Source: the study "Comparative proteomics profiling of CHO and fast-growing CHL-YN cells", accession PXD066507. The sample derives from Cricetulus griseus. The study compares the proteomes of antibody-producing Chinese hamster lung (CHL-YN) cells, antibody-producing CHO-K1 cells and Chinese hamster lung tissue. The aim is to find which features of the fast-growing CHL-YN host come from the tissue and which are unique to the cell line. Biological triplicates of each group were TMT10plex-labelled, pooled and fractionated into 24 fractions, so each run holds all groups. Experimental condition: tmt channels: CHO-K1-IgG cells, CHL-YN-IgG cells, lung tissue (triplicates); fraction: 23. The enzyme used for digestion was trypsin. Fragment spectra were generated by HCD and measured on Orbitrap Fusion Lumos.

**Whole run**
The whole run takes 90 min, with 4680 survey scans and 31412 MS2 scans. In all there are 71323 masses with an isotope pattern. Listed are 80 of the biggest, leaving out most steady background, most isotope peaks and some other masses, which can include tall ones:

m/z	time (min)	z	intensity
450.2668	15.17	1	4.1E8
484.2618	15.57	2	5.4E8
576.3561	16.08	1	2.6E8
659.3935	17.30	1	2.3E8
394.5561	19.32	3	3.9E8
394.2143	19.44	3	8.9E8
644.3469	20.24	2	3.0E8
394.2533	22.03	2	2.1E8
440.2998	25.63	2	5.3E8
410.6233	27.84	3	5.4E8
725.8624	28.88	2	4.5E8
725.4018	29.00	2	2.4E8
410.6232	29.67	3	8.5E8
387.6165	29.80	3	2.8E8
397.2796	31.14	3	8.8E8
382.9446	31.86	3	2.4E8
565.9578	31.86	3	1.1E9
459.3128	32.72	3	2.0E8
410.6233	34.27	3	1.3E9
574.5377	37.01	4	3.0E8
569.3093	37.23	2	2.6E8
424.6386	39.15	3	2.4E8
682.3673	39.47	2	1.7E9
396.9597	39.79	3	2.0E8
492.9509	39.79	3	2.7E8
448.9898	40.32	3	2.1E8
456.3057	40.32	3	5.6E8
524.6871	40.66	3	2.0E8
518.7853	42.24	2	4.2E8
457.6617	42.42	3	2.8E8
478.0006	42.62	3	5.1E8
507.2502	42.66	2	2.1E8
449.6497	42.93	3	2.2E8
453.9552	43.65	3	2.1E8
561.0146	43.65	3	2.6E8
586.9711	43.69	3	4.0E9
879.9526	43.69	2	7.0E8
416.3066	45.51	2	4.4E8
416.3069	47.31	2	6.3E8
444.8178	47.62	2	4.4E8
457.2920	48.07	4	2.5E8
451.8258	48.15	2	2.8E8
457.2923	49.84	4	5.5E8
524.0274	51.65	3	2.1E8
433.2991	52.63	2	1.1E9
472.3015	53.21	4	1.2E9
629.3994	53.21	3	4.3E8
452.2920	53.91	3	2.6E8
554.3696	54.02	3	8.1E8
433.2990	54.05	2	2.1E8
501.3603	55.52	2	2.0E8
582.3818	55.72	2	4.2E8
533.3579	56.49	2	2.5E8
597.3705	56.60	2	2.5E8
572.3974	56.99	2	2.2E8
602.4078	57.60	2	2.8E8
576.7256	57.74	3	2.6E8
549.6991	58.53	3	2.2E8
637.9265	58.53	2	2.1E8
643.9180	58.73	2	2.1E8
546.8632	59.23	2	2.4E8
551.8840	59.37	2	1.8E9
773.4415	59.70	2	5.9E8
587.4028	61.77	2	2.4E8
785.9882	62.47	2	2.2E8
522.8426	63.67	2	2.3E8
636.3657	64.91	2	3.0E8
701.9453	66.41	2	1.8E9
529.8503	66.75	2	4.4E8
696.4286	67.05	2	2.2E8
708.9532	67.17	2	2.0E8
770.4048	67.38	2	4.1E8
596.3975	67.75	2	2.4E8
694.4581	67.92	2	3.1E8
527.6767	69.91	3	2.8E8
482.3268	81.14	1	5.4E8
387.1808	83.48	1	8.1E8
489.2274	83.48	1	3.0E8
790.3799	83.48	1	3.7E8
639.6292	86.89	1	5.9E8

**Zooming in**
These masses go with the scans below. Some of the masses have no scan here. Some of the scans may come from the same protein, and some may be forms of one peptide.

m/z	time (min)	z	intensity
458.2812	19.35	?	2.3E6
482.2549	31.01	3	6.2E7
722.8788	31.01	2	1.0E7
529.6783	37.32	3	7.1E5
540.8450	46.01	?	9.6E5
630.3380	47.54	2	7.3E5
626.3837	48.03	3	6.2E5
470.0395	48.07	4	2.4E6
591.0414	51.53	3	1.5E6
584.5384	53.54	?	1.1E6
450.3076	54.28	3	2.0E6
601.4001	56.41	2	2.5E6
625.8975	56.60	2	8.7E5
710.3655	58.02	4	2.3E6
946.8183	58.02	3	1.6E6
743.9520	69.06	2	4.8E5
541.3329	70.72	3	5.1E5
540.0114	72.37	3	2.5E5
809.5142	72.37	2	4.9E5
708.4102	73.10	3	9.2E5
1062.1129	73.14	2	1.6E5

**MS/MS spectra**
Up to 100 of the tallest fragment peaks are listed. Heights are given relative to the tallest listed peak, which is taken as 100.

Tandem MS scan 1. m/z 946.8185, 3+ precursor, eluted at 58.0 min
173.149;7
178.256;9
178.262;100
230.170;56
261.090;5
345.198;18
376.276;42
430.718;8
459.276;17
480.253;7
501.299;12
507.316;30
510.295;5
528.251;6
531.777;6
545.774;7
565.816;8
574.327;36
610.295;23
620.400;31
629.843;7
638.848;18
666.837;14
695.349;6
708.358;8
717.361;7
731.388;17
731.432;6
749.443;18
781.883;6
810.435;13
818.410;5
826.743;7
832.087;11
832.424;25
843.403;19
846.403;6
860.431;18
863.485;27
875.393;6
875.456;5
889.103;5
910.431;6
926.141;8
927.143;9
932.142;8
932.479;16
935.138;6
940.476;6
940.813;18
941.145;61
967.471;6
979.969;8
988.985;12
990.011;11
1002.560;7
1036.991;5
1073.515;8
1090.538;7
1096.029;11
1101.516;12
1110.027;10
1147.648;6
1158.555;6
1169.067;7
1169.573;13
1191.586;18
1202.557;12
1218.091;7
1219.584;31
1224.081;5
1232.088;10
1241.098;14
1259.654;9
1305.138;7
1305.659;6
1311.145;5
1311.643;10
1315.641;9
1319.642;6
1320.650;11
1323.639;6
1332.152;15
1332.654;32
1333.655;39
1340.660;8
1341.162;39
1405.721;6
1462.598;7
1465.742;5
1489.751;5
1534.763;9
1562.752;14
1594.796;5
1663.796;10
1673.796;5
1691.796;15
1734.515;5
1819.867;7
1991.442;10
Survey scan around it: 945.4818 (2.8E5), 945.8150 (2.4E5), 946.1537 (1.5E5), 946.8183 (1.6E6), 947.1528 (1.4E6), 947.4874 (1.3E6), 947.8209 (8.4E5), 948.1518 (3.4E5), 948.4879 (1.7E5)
Candidate sequences:
#1 (+229.16)-DRTEEVMELTEEQRNELMK(+229.16) | high
From: Ubiquitin carboxyl-terminal hydrolase 47 (Usp47, A0A9J7FV92)
Annotation: intact tag 230.170; int ME 261.090; b(1) 345.198; y(1) 376.276; b(5)^2 430.718; b(6)^2 480.253; b(2) 501.299; y(2) 507.316; y(6)^2 510.295; int EQRN 528.251; b(7)^2 545.774; y(7)-NH3^2 565.816; y(7)^2 574.327; b(8)^2 610.295; y(3) 620.400; y(8)-H2O^2 629.843; y(8)^2 638.848; b(9)^2 666.837; b(10)-H2O^2 708.358; b(10)^2 717.361; b(4) 731.388; y(4)-H2O 731.432; y(4) 749.443; b(11)^2 781.883; y(11)^2 810.435; y(18)^3 832.087; y(18)^3 M+1 832.424; b(5)-NH3 843.403; b(12)^2 846.403; b(5) 860.431; y(5) 863.485; b(13)^2 910.431; y(13)^2 940.476; precursor-H2O^3 940.813; precursor-NH3^3 941.145; b(14)-NH3^2 979.969; y(14)^2 990.011; y(6)-NH3 1002.560; b(15)-NH3^2 1036.991; b(7)-NH3 1073.515; b(7) 1090.538; b(16)-NH3^2 1101.516; b(16)^2 1110.027; y(7) 1147.648; y(17)^2 1169.573; a(8) 1191.586; b(8)-NH3 1202.557; b(8) 1219.584; b(18)^2 1232.088; y(8)-NH3 1259.654; b(9)-NH3 1315.641; y(9) 1405.721; y(10)-NH3 1489.751; a(11) 1534.763; b(11) 1562.752; a(12) 1663.796; b(12)-H2O 1673.796; b(12) 1691.796; b(13) 1819.867

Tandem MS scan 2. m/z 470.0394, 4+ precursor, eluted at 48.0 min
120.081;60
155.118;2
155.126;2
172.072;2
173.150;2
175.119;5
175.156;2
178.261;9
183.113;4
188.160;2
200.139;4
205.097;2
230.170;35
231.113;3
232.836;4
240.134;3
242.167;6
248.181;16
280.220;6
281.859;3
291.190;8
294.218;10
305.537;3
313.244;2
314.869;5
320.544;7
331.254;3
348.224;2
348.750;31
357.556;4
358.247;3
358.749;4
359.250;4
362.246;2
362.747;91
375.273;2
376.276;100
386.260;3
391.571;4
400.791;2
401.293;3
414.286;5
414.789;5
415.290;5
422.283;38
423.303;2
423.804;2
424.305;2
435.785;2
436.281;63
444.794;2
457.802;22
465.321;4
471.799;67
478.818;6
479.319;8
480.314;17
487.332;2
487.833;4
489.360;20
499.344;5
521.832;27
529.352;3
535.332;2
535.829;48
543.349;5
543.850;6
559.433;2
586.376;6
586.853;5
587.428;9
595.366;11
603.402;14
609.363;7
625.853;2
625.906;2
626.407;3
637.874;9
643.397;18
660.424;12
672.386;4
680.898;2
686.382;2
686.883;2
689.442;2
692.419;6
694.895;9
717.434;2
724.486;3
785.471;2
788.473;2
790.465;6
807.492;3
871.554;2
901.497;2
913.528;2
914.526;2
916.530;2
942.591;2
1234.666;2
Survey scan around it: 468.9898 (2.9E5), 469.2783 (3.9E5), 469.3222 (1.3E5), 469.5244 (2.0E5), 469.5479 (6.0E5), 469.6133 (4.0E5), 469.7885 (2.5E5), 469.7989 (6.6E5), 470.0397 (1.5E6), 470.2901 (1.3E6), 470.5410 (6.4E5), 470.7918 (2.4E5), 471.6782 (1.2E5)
Candidate sequences:
#1 (+229.16)-K(+229.16)HFAQFGNIK(+229.16) | high
From: SRA stem-loop-interacting RNA-binding protein, mitochondrial isoform X1 (Slirp, A0A9J7JPW5)
Annotation: F immonium 120.081; int GN 172.072; int FG 205.097; intact tag 230.170; b(2)^3 242.167; b(3)^3 291.190; b(1)^2 294.218; b(4)^3 314.869; b(5)^3 357.556; y(1)-NH3 359.250; b(2)^2 362.747; y(1) 376.276; b(3)^2 436.281; b(4)^2 471.799; y(2) 489.360; b(5)^2 535.829; a(1) 559.433; y(3)-NH3 586.376; b(1) 587.428; y(3) 603.402; b(6)^2 609.363; b(7)^2 637.874; y(4)-NH3 643.397; y(4) 660.424; b(8)-NH3^2 686.382; b(8)-NH3^2 M+1 686.883; b(8)^2 694.895; b(2) 724.486; y(5)-NH3 790.465; y(5) 807.492; b(3) 871.554; b(4) 942.591

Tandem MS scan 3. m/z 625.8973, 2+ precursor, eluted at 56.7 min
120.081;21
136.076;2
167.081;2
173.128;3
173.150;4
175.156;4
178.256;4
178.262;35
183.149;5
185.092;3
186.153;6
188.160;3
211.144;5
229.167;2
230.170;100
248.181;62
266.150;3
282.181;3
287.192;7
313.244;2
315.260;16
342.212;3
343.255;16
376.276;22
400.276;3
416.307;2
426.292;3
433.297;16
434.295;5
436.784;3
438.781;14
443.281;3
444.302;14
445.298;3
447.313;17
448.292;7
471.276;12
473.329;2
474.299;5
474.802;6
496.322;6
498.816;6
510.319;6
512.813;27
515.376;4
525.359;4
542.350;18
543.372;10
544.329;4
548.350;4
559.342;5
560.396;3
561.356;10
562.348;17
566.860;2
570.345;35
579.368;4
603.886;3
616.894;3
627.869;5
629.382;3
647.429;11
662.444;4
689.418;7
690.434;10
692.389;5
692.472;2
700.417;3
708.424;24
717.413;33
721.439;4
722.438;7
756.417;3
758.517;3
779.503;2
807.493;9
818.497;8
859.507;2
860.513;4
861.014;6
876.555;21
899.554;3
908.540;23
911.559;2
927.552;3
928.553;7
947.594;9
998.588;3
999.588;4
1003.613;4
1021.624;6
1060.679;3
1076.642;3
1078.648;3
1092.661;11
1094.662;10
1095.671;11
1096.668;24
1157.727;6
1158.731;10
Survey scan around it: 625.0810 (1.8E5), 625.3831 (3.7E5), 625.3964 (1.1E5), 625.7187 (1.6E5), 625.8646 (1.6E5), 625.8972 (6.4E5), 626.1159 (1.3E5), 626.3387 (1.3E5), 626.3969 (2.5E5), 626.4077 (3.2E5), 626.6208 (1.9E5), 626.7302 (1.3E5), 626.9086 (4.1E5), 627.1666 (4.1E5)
Candidate sequences:
#1 (+229.16)-ITVFQGK(+229.16) | high
From: Serum response factor-binding protein 1 (Srfbp1, A0A3L7I6E9)
Annotation: F immonium 120.081; intact tag 230.170; a(1) 315.260; b(1) 343.255; y(1) 376.276; a(2) 416.307; b(2)-H2O 426.292; y(2) 433.297; b(2) 444.302; a(3) 515.376; b(3)-H2O 525.359; b(3) 543.372; y(3)-NH3 544.329; y(3) 561.356; precursor-H2O^2 616.894; a(4) 662.444; b(4) 690.434; y(4) 708.424; y(5) 807.493; b(5) 818.497; y(6) 908.540

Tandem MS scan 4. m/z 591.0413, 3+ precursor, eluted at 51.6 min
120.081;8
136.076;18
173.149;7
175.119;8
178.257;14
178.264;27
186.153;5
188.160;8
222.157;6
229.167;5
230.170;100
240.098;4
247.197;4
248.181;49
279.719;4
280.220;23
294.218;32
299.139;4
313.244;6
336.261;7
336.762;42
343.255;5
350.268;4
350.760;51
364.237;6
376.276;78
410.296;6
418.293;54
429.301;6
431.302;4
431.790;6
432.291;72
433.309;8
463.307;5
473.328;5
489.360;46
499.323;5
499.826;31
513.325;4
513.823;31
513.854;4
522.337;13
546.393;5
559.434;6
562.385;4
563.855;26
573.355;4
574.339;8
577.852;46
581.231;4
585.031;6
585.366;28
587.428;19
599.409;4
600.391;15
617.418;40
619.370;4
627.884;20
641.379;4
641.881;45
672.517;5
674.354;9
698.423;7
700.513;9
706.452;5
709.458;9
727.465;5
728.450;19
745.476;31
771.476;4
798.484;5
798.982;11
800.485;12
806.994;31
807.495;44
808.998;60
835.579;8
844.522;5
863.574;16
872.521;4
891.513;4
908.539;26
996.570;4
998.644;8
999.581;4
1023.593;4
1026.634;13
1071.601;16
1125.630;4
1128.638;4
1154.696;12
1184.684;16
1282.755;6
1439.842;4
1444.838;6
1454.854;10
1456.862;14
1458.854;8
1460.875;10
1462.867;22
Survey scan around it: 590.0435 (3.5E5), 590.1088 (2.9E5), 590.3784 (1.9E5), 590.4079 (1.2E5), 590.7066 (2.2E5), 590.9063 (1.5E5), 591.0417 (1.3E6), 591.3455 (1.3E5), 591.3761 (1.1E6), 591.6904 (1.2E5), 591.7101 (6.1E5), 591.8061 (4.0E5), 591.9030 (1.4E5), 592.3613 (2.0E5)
Candidate sequences:
#1 (+229.16)-K(+229.16)LYYQQLK(+229.16) | high
From: Ubiquitin carboxyl-terminal hydrolase 7 (Usp7, A0A8C2MFA7)
Annotation: Y immonium 136.076; intact tag 230.170; b(1)^2 294.218; b(2)^2 350.760; y(1) 376.276; b(3)^2 432.291; y(2) 489.360; b(4)^2 513.823; a(1) 559.434; b(5)^2 577.852; precursor-NH3^3 585.366; b(1) 587.428; y(3)-H2O 599.409; y(3)-NH3 600.391; y(3) 617.418; b(6)^2 641.881; a(2) 672.517; b(7)^2 698.423; b(2) 700.513; y(4)-H2O 727.465; y(4)-NH3 728.450; y(4) 745.476; a(3) 835.579; b(3) 863.574; y(5)-NH3 891.513; y(5) 908.539; a(4) 998.644; b(4) 1026.634; y(6) 1071.601; b(5) 1154.696; y(7) 1184.684; b(6) 1282.755

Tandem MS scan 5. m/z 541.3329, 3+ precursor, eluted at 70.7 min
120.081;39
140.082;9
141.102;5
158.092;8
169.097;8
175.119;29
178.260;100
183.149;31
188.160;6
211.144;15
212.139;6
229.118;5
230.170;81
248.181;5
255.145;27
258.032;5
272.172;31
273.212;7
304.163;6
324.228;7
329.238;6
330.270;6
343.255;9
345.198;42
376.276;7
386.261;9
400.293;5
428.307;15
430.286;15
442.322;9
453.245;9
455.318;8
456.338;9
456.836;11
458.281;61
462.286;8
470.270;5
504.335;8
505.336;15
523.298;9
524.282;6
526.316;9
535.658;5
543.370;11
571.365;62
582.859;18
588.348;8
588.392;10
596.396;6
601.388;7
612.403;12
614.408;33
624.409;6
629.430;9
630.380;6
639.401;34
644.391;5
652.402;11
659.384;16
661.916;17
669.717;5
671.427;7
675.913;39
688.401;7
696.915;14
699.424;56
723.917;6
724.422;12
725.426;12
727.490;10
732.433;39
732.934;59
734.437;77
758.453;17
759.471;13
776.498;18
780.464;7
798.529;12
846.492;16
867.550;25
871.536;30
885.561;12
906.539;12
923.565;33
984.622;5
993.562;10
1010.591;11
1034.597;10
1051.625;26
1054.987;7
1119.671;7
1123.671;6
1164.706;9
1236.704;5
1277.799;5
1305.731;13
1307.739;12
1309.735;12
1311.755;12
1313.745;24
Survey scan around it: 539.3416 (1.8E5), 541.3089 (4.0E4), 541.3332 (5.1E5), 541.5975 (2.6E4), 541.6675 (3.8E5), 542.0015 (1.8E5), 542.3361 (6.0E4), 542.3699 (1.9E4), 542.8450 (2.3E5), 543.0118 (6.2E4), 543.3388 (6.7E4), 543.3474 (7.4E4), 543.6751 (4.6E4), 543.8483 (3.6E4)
Candidate sequences:
#1 (+229.16)-DLLQFFK(+229.16)PR | high
From: Ubiquitin carboxyl-terminal hydrolase 7 (Usp7, A0A8C2MFA7)
Annotation: F immonium 120.081; y(1)-NH3 158.092; y(1) 175.119; intact tag 230.170; y(2)-NH3 255.145; y(2) 272.172; b(1) 345.198; a(2) 430.286; b(2) 458.281; y(5)^2 462.286; y(6)^2 526.316; precursor-NH3^3 535.658; a(3) 543.370; b(3) 571.365; y(7)^2 582.859; y(3)-NH3 612.403; y(3) 629.430; y(8)^2 639.401; int FFK(+229.16) 652.402; a(4) 671.427; b(7)^2 675.913; b(4) 699.424; y(4)-NH3 759.471; y(4) 776.498; int QFFK(+229.16) 780.464; b(5) 846.492; y(5)-NH3 906.539; y(5) 923.565; b(6) 993.562; y(6)-NH3 1034.597; y(6) 1051.625; y(7) 1164.706; y(8) 1277.799

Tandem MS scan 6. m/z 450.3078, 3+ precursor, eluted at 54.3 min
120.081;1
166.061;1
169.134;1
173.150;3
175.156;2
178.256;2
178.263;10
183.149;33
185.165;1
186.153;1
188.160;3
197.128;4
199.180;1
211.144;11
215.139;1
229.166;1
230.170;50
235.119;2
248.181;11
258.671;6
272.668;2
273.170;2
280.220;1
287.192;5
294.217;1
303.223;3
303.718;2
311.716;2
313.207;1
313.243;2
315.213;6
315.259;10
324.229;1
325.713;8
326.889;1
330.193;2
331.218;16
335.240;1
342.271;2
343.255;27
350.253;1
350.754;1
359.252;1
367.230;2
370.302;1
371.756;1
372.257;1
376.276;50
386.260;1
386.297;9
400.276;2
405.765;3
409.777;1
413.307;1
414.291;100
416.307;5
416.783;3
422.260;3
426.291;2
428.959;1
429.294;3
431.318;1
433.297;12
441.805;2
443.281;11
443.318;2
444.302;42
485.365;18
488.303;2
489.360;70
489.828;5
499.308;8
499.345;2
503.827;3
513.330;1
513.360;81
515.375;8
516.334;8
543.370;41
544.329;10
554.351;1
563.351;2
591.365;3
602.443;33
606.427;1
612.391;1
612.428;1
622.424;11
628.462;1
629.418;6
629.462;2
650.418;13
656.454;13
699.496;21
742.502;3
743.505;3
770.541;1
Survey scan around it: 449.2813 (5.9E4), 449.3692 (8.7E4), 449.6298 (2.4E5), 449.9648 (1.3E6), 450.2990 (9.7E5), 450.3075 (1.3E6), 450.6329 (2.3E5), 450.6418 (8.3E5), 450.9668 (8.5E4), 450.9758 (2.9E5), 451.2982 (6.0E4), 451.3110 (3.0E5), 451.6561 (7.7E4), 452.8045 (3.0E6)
Candidate sequences:
#1 (+229.16)-LAVHPLLK(+229.16) | high
From: Serum response factor-binding protein 1 (Srfbp1, A0A3L7I6E9)
Annotation: int PL-CO 183.149; int PL 211.144; intact tag 230.170; int HP 235.119; a(1) 315.259; int PLL 324.229; b(4)^2 325.713; b(1) 343.255; y(4)^2 350.253; y(1)-NH3 359.252; y(1) 376.276; a(2) 386.297; b(2) 414.291; precursor-H2O^3 444.302; a(3) 485.365; y(2) 489.360; b(3) 513.360; y(3) 602.443; a(4) 622.424; b(4) 650.418; y(4) 699.496

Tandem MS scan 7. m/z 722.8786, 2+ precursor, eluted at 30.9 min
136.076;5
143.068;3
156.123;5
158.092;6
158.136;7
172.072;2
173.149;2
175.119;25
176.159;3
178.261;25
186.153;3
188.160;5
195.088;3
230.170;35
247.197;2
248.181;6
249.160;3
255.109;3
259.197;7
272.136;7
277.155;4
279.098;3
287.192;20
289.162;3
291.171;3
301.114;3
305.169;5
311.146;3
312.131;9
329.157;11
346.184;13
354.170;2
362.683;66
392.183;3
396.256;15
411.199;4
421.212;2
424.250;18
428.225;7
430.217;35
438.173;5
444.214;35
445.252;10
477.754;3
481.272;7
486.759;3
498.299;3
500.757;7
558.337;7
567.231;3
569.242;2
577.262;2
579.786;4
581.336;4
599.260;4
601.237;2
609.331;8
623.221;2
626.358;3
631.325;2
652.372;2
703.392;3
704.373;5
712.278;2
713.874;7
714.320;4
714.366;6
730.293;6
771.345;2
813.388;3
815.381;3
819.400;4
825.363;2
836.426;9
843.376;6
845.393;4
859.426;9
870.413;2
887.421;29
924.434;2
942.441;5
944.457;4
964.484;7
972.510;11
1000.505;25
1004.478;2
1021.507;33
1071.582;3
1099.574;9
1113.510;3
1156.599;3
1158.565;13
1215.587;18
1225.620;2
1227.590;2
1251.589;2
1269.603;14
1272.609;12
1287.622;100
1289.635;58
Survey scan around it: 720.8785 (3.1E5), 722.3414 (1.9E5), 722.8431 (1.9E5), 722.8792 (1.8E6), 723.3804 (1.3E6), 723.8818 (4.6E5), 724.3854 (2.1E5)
Candidate sequences:
#1 (+229.16)-GHGQDYLVGNR | high
From: Glutathione S-transferase (A0A8C2QK40)
Annotation: Y immonium 136.076; y(1)-NH3 158.092; int GN 172.072; y(1) 175.119; int HG 195.088; intact tag 230.170; int YL-CO 249.160; a(1) 259.197; y(2)-NH3 272.136; int YL 277.155; int DY 279.098; b(1) 287.192; y(2) 289.162; int GQD 301.114; y(3)-NH3 329.157; y(3) 346.184; b(5)-NH3^2 354.170; b(5)^2 362.683; int DYL 392.183; a(2) 396.256; b(2) 424.250; y(4)-NH3 428.225; int HGQD 438.173; b(6)^2 444.214; y(4) 445.252; b(3) 481.272; b(7)^2 500.757; y(5) 558.337; y(10)^2 579.786; a(4) 581.336; b(4) 609.331; y(6)-NH3 704.373; precursor-H2O^2 713.874; precursor-NH3^2 714.366; y(7)-NH3 819.400; y(7) 836.426; a(6) 859.426; b(6) 887.421; y(8) 964.484; a(7) 972.510; b(7) 1000.505; y(9)-NH3 1004.478; y(9) 1021.507; a(8) 1071.582; b(8) 1099.574; b(9) 1156.599; y(10) 1158.565

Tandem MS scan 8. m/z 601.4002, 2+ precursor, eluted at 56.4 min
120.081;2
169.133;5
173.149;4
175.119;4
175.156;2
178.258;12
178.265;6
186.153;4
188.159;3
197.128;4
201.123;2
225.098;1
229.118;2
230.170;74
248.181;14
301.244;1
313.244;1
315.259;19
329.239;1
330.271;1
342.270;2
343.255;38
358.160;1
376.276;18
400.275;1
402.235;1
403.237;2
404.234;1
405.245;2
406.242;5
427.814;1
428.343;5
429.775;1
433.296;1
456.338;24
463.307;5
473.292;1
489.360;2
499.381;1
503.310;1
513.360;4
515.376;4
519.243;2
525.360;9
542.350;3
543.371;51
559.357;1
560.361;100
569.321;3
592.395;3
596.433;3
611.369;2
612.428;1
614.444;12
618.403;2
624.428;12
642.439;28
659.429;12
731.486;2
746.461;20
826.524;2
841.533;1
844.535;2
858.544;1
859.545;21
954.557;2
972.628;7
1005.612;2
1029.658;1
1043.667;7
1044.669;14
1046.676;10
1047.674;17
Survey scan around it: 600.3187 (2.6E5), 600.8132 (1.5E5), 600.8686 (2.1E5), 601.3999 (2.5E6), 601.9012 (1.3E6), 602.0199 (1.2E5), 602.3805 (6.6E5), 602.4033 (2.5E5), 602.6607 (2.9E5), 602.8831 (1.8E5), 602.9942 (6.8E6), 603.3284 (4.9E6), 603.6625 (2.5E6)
Candidate sequences:
#1 (+229.16)-LLSVPSK(+229.16) | high
From: Ubiquitin carboxyl-terminal hydrolase 47 (Usp47, A0A9J7FV92)
Annotation: int VP-CO 169.133; int VP 197.128; int LS 201.123; intact tag 230.170; a(1) 315.259; b(1) 343.255; y(1) 376.276; a(2) 428.343; b(2) 456.338; y(2) 463.307; a(3) 515.376; b(3)-H2O 525.360; y(3)-H2O 542.350; b(3) 543.371; y(3) 560.361; precursor-H2O^2 592.395; a(4) 614.444; b(4)-H2O 624.428; b(4) 642.439; y(4) 659.429; y(5) 746.461; b(6) 826.524; y(6)-H2O 841.533; y(6) 859.545

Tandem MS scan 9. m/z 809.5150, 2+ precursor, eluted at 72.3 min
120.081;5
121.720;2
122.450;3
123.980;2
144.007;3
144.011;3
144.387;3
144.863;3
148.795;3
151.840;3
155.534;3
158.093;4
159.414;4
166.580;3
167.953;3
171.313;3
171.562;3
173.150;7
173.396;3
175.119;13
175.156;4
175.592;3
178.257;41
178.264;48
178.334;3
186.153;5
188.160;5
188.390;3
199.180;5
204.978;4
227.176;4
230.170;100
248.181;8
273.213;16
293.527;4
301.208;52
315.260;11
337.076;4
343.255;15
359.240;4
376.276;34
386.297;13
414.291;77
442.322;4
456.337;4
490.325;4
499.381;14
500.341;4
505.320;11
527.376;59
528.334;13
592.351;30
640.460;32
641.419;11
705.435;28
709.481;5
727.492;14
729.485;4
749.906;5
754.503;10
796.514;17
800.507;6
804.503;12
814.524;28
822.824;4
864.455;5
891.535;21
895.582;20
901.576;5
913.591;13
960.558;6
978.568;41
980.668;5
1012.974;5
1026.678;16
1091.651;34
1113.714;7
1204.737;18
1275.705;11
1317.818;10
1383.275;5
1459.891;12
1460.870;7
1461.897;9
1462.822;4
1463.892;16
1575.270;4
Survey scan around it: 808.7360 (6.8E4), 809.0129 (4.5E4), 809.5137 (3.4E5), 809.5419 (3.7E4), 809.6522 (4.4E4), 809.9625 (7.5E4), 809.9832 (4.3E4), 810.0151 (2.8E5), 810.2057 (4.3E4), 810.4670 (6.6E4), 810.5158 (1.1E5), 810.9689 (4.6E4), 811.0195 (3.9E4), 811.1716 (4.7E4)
Candidate sequences:
#1 (+229.16)-ALLLSSVLSEK(+229.16) | high
From: Zinc finger E-box-binding homeobox 2 (I79_016567, G3HZQ8)
Annotation: int LL-CO 199.180; int LL 227.176; intact tag 230.170; a(1) 273.213; b(1) 301.208; y(1) 376.276; a(2) 386.297; b(2) 414.291; a(3) 499.381; y(2) 505.320; b(3) 527.376; y(3) 592.351; b(4) 640.460; y(4) 705.435; b(5)-H2O 709.481; b(5) 727.492; b(6)-H2O 796.514; precursor-H2O^2 800.507; y(5) 804.503; b(6) 814.524; y(6) 891.535; b(7)-H2O 895.582; b(7) 913.591; y(7)-H2O 960.558; y(7) 978.568; b(8) 1026.678; y(8) 1091.651; b(9) 1113.714; y(9) 1204.737; y(10) 1317.818
Likely co-fragmented peptide: (+229.16)-LANILFTQELAR, charge 2, m/z 809.48; its peaks: y(1) 175.119; y(3) 359.240; b(3) 528.334; b(4) 641.419; b(5) 754.503; y(7) 864.455; b(6) 901.576; y(11) 1275.705

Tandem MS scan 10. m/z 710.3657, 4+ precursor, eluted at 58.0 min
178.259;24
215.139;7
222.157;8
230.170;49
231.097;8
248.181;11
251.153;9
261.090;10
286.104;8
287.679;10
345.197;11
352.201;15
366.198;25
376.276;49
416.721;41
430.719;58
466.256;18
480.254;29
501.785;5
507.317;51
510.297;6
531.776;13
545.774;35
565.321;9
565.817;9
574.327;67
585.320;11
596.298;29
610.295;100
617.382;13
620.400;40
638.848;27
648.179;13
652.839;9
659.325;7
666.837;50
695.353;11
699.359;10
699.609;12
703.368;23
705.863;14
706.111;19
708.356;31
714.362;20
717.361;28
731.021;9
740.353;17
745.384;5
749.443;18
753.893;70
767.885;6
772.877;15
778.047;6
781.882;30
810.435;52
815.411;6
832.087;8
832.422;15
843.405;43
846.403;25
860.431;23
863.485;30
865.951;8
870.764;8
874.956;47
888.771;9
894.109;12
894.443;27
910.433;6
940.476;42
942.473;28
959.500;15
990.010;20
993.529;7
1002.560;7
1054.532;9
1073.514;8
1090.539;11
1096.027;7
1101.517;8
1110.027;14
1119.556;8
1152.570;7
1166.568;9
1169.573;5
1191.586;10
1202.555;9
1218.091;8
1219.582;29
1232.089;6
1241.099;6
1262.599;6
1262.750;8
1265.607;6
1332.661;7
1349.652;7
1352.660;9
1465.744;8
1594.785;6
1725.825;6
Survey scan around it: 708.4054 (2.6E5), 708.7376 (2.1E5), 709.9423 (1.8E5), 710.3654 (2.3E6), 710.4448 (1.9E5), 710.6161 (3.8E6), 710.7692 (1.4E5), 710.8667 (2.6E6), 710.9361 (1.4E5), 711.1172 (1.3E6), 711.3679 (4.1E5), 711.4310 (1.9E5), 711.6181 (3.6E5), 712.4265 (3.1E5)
The same neutral mass as scan 1, in a different charge state and at about the same time. The peaks in common include scan 1's y(6)^2, y(7)^2, y(8)^2, y(11)^2, y(13)^2, y(14)^2, y(17)^2 and y(18)^3.
Candidate sequences:
#1 (+229.16)-DRTEEVMELTEEQRNELMK(+229.16) | high
From: Ubiquitin carboxyl-terminal hydrolase 47 (Usp47, A0A9J7FV92)
Annotation: int LT 215.139; intact tag 230.170; int TE 231.097; b(2)^2 251.153; int ME 261.090; b(1) 345.197; b(4)^2 366.198; y(1) 376.276; b(5)^2 430.719; b(6)^2 480.254; y(6)-NH3^2 501.785; y(2) 507.317; y(6)^2 510.297; b(7)^2 545.774; y(7)-H2O^2 565.321; y(7)-NH3^2 565.817; y(7)^2 574.327; b(3)-NH3 585.320; b(8)^2 610.295; y(3) 620.400; y(8)^2 638.848; b(14)^3 659.325; b(9)^2 666.837; y(9)^2 703.368; precursor-H2O^4 705.863; precursor-NH3^4 706.111; b(10)-H2O^2 708.356; b(4)-NH3 714.362; b(10)^2 717.361; b(16)^3 740.353; y(10)-NH3^2 745.384; y(4) 749.443; y(10)^2 753.893; b(11)-H2O^2 772.877; b(17)^3 778.047; b(11)^2 781.882; y(11)^2 810.435; y(18)^3 832.087; y(18)^3 M+1 832.422; b(5)-NH3 843.405; b(12)^2 846.403; b(5) 860.431; y(5) 863.485; y(12)-H2O^2 865.951; y(12)^2 874.956; b(13)^2 910.433; y(13)^2 940.476; b(6)-NH3 942.473; b(6) 959.500; y(14)^2 990.010; y(6)-NH3 1002.560; y(15)^2 1054.532; b(7)-NH3 1073.514; b(7) 1090.539; b(16)-NH3^2 1101.517; b(16)^2 1110.027; b(17)^2 1166.568; y(17)^2 1169.573; a(8) 1191.586; b(8)-NH3 1202.555; b(8) 1219.582; b(18)^2 1232.089; b(9) 1332.661

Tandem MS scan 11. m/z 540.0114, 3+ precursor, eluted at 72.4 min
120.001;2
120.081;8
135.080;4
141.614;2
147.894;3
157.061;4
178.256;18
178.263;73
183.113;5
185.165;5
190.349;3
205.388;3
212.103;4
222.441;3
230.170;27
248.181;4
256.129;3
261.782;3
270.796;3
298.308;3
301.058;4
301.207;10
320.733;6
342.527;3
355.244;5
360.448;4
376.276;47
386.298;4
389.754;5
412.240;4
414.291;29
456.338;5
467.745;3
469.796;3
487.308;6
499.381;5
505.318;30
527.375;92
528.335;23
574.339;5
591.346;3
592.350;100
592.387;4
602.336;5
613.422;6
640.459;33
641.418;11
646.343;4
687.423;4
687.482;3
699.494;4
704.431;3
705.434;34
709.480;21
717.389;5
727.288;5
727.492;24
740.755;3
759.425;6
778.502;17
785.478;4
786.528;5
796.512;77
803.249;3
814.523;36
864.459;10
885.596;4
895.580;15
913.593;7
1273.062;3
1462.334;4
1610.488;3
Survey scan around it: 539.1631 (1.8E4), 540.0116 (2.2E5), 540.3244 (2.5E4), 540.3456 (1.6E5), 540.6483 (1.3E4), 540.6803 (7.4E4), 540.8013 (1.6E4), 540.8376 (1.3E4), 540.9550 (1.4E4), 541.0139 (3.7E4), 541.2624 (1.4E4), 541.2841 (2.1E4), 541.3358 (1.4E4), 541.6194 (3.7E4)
The same neutral mass as scan 9, in a different charge state and at about the same time. Shared peaks include scan 9's b(4), b(5), b(6), b(7), y(1), y(2), y(3) and y(4).
Candidate sequences:
#1 (+229.16)-ALLLSSVLSEK(+229.16) | high
From: Zinc finger E-box-binding homeobox 2 (I79_016567, G3HZQ8)
Annotation: intact tag 230.170; b(1) 301.207; y(1) 376.276; a(2) 386.298; b(2) 414.291; y(2)-H2O 487.308; a(3) 499.381; y(2) 505.318; b(3) 527.375; y(3)-H2O 574.339; y(3) 592.350; b(4) 640.459; y(4)-H2O 687.423; a(5) 699.494; y(4) 705.434; b(5)-H2O 709.480; b(5) 727.492; a(6) 786.528; b(6)-H2O 796.512; b(6) 814.523; a(7) 885.596; b(7)-H2O 895.580; b(7) 913.593

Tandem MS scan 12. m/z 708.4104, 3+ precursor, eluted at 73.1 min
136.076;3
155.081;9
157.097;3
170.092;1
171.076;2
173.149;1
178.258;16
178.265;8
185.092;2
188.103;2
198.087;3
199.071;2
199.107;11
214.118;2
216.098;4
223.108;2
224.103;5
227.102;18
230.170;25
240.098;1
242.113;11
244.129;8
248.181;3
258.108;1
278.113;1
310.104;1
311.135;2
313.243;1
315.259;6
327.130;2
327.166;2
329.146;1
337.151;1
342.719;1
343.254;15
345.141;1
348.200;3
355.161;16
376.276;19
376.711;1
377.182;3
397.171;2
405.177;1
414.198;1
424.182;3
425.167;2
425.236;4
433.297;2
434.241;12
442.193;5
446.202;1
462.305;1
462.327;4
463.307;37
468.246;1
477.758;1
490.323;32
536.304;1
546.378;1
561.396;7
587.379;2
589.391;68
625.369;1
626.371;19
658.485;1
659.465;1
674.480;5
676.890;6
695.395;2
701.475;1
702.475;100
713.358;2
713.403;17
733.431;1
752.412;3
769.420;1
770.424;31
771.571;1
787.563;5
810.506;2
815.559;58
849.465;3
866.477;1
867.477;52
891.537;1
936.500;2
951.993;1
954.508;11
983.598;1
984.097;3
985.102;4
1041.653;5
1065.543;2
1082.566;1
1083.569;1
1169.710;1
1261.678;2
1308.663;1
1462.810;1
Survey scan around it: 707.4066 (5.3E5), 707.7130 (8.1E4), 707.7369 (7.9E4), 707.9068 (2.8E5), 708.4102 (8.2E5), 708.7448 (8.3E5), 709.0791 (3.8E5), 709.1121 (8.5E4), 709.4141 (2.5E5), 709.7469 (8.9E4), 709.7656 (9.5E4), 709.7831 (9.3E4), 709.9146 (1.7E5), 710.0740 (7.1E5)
Candidate sequences:
#1 (+229.16)-LFVLLPEQSPGSYSK(+229.16) | high
From: Ubiquitin carboxyl-terminal hydrolase 47 (Usp47, A0A9J7FV92)
Annotation: Y immonium 136.076; int PG 155.081; int SP-CO 157.097; int SP 185.092; int QS-CO 188.103; int QS-H2O 198.087; int PE-CO 199.107; int QS 216.098; int SPG-H2O 224.103; int PE 227.102; intact tag 230.170; int EQ-H2O 240.098; int SPG 242.113; int EQ 258.108; a(1) 315.259; int EQS-H2O 327.130; int SPGS 329.146; int PEQ-H2O 337.151; b(1) 343.254; int EQS 345.141; y(4)-H2O^2 348.200; int PEQ 355.161; y(1) 376.276; y(5)-H2O^2 376.711; int PGSY 405.177; y(6)-H2O^2 425.236; y(6)^2 434.241; int PEQS 442.193; a(2) 462.327; y(2) 463.307; int LPEQ 468.246; y(7)^2 477.758; b(2) 490.323; a(3) 561.396; b(3) 589.391; y(3) 626.371; a(4) 674.480; y(4)-H2O 695.395; b(4) 702.475; y(4) 713.403; y(5)-H2O 752.412; y(5) 770.424; a(5) 787.563; b(5) 815.559; y(6)-H2O 849.465; y(6) 867.477; y(7)-H2O 936.500; y(7) 954.508; b(7) 1041.653; y(8)-NH3 1065.543; y(8) 1082.566; y(8) M+1 1083.569; b(8) 1169.710; y(10) 1308.663

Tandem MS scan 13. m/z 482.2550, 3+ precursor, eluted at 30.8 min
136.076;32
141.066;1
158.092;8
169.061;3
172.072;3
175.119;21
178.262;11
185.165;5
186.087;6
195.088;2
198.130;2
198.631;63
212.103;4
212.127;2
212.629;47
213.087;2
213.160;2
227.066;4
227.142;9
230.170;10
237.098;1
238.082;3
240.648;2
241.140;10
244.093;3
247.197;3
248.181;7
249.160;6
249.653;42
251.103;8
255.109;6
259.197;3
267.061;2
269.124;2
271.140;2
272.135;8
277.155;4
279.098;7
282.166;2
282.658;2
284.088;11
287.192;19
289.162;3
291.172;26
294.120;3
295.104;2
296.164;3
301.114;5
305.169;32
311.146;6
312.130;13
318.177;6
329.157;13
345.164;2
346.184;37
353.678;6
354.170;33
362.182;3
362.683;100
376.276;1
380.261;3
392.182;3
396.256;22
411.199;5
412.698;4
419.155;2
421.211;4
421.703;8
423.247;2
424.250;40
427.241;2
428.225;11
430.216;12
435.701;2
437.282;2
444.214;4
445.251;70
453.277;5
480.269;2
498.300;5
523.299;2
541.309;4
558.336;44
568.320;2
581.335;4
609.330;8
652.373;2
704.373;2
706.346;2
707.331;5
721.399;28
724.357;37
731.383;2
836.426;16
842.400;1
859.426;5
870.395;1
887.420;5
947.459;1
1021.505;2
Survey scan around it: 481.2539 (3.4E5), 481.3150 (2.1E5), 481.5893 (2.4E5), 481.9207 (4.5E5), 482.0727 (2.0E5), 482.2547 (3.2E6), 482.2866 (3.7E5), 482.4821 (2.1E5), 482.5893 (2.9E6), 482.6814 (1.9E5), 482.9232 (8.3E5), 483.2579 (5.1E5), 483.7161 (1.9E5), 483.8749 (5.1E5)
Same neutral mass as scan 7, at another charge and at about the same time. Recurring here: scan 7's b(6)^2, y(1), y(2), y(3), y(4), y(5), y(7) and y(9).
Candidate sequences:
#1 (+229.16)-GHGQDYLVGNR | high
From: Glutathione S-transferase (A0A8C2QK40)
Annotation: Y immonium 136.076; y(1)-NH3 158.092; int GN 172.072; y(1) 175.119; int LV-CO 185.165; int GQ 186.087; int HG 195.088; b(2)^2 212.629; int LV 213.160; intact tag 230.170; b(3)^2 241.140; int QD 244.093; int YL-CO 249.160; int DY-CO 251.103; a(1) 259.197; int VGN 271.140; y(2)-NH3 272.135; int YL 277.155; int DY 279.098; b(1) 287.192; y(2) 289.162; b(4)-H2O^2 296.164; int GQD 301.114; b(4)^2 305.169; y(3)-NH3 329.157; y(3) 346.184; b(5)-H2O^2 353.678; b(5)-NH3^2 354.170; b(5)^2 362.683; int DYL 392.182; a(2) 396.256; b(2) 424.250; y(4)-H2O 427.241; y(4)-NH3 428.225; b(6)-NH3^2 435.701; b(6)^2 444.214; y(4) 445.251; a(3) 453.277; y(5)-NH3 541.309; y(5) 558.336; a(4) 581.335; b(4) 609.330; y(6)-NH3 704.373; b(5)-H2O 706.346; b(5)-NH3 707.331; y(6) 721.399; b(5) 724.357; y(7) 836.426; a(6) 859.426; b(6)-NH3 870.395; b(6) 887.420; y(8)-NH3 947.459; y(9) 1021.505

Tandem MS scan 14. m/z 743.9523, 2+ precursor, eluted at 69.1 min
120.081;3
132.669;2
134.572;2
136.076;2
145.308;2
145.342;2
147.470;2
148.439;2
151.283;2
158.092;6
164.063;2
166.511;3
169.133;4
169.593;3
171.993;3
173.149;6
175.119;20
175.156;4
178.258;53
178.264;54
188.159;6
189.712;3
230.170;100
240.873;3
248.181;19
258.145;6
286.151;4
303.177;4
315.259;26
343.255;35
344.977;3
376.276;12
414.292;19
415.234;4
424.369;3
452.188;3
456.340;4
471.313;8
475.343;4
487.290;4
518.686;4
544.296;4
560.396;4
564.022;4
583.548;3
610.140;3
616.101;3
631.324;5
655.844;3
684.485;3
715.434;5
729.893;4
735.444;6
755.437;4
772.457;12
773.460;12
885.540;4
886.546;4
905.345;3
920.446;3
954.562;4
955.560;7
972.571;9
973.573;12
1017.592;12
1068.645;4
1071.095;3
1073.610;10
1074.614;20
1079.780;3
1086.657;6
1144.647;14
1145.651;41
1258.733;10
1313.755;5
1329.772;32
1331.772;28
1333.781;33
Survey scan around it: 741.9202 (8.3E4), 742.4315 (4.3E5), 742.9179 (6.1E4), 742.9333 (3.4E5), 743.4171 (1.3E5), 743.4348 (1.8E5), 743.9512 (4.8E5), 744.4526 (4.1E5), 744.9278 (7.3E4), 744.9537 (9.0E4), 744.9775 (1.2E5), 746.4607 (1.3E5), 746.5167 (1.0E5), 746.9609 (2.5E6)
Candidate sequences:
#1 (+229.16)-IAGPFGLSLVQR | high
From: 1-acylglycerol-3-phosphate O-acyltransferase ABHD5 (A0A8C2MXW6)
Annotation: F immonium 120.081; y(1)-NH3 158.092; y(1) 175.119; intact tag 230.170; int GLS 258.145; y(2)-NH3 286.151; y(2) 303.177; a(1) 315.259; b(1) 343.255; b(2) 414.292; int PFGL 415.234; b(3) 471.313; b(5) 715.434; precursor-NH3^2 735.444; y(7)-NH3 755.437; b(6) 772.457; b(7) 885.540; b(8)-H2O 954.562; b(8) 972.571; y(10) 1073.610; y(11) 1144.647

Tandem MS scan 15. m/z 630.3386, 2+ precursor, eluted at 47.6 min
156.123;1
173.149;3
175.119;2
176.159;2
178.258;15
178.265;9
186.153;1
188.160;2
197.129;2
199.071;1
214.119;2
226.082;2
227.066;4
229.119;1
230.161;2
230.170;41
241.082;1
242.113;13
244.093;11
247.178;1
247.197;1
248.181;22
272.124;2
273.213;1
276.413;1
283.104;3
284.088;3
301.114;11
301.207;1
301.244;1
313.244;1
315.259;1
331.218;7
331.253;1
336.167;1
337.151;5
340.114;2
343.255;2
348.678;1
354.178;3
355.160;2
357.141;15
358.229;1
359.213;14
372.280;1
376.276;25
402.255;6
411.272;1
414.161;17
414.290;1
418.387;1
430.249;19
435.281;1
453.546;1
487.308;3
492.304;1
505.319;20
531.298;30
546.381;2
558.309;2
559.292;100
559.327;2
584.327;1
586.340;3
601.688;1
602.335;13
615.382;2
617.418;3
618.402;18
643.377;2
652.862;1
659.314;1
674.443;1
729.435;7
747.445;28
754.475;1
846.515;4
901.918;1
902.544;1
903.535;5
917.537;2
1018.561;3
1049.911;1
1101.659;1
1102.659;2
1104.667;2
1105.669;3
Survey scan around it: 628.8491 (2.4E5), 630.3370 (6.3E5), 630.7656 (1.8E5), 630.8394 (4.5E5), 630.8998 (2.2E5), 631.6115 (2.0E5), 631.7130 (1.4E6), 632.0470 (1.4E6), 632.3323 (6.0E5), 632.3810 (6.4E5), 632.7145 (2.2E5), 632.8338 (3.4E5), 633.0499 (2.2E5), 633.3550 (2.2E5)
Candidate sequences:
#1 (+42.01)-AQDGVELEK(+229.16) | high
From: Shiftless antiviral inhibitor of ribosomal frameshifting (Shfl, A0A8C2MAK8)
Annotation: a(2) 214.119; intact tag 230.170; b(2) 242.113; int DGV 272.124; int QDG 301.114; b(3)-NH3 340.114; b(3) 357.141; y(1) 376.276; b(4) 414.161; y(2)-H2O 487.308; y(2) 505.319; y(3) 618.402; y(4)-H2O 729.435; y(4) 747.445; y(5) 846.515; y(6) 903.535; y(7) 1018.561

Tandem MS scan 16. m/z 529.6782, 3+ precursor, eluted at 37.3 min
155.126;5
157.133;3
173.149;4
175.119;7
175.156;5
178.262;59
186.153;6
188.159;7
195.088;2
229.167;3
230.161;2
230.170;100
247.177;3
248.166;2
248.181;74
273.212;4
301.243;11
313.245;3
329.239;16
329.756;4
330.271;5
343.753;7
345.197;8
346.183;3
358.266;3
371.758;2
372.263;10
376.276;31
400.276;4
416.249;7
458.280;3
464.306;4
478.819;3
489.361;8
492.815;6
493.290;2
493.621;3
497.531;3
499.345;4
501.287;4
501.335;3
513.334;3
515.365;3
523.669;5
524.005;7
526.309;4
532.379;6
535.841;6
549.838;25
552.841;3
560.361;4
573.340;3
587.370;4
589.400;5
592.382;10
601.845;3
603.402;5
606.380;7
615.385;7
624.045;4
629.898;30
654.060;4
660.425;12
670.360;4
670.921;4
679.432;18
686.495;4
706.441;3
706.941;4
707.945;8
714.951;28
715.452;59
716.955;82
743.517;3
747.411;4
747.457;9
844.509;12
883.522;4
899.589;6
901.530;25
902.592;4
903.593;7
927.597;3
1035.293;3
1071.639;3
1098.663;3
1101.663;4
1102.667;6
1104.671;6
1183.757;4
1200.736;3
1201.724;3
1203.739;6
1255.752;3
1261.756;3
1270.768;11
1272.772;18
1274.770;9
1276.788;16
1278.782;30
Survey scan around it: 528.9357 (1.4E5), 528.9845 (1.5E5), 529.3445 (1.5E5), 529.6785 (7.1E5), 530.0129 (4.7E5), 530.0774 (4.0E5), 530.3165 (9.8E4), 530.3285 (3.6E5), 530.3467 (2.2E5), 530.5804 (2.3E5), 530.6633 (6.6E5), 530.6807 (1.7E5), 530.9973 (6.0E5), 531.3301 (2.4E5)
Candidate sequences:
#1 (+229.16)-VK(+229.16)GPSGNLK(+229.16) | high
From: Ubiquitin carboxyl-terminal hydrolase 47 (Usp47, A0A9J7FV92)
Annotation: intact tag 230.170; a(1) 301.243; b(1) 329.239; b(2)^2 343.753; y(1)-H2O 358.266; b(3)^2 372.263; y(1) 376.276; b(5)^2 464.306; y(2) 489.361; b(6)^2 492.815; precursor-H2O^3 523.669; precursor-NH3^3 524.005; b(7)^2 549.838; y(3) 603.402; b(8)^2 606.380; y(8)^2 629.898; y(4) 660.425; b(2) 686.495; b(3) 743.517; y(5) 747.457; y(6) 844.509; y(7)-H2O 883.522; y(7) 901.530; b(5) 927.597; b(7) 1098.663

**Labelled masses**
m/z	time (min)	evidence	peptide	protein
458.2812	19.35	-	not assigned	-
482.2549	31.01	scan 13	(+229.16)-GHGQDYLVGNR	Glutathione S-transferase (A0A8C2QK40)
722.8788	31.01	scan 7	(+229.16)-GHGQDYLVGNR	Glutathione S-transferase (A0A8C2QK40)
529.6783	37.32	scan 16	(+229.16)-VK(+229.16)GPSGNLK(+229.16)	Usp47
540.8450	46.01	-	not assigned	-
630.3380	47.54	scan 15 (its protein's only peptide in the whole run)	(+42.01)-AQDGVELEK(+229.16)	Shfl (rests on one peptide)
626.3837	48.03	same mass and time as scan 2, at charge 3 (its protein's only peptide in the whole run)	(+229.16)-K(+229.16)HFAQFGNIK(+229.16)	Slirp (rests on one peptide)
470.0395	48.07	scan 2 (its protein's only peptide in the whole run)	(+229.16)-K(+229.16)HFAQFGNIK(+229.16)	Slirp (rests on one peptide)
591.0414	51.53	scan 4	(+229.16)-K(+229.16)LYYQQLK(+229.16)	Usp7
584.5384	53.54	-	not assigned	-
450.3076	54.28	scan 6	(+229.16)-LAVHPLLK(+229.16)	Srfbp1
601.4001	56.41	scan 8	(+229.16)-LLSVPSK(+229.16)	Usp47
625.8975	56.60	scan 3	(+229.16)-ITVFQGK(+229.16)	Srfbp1
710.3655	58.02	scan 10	(+229.16)-DRTEEVMELTEEQRNELMK(+229.16)	Usp47
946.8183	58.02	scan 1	(+229.16)-DRTEEVMELTEEQRNELMK(+229.16)	Usp47
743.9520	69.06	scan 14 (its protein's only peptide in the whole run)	(+229.16)-IAGPFGLSLVQR	1-acylglycerol-3-phosphate O-acyltransferase ABHD5 (A0A8C2MXW6) (rests on one peptide)
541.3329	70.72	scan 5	(+229.16)-DLLQFFK(+229.16)PR	Usp7
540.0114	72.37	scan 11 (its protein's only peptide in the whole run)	(+229.16)-ALLLSSVLSEK(+229.16)	Zinc finger E-box-binding homeobox 2 (G3HZQ8) (rests on one peptide)
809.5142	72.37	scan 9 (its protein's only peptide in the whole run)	(+229.16)-ALLLSSVLSEK(+229.16)	Zinc finger E-box-binding homeobox 2 (G3HZQ8) (rests on one peptide)
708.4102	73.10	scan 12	(+229.16)-LFVLLPEQSPGSYSK(+229.16)	Usp47
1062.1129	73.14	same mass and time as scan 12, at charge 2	(+229.16)-LFVLLPEQSPGSYSK(+229.16)	Usp47

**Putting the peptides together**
- Scans 1, 8, 10, 12 and 16: 4 peptides of Ubiquitin carboxyl-terminal hydrolase 47 (Usp47, A0A9J7FV92). These scans cover residues 773-779, 824-838, 859-867 and 1319-1337 of its 1375 residues.
- Scans 3 and 6: 2 peptides of Serum response factor-binding protein 1 (Srfbp1, A0A3L7I6E9). These scans cover residues 113-120 and 428-434 of its 440 residues.
- Scans 4 and 5: 2 peptides of Ubiquitin carboxyl-terminal hydrolase 7 (Usp7, A0A8C2MFA7). These scans cover residues 890-898 and 902-909 of its 1129 residues.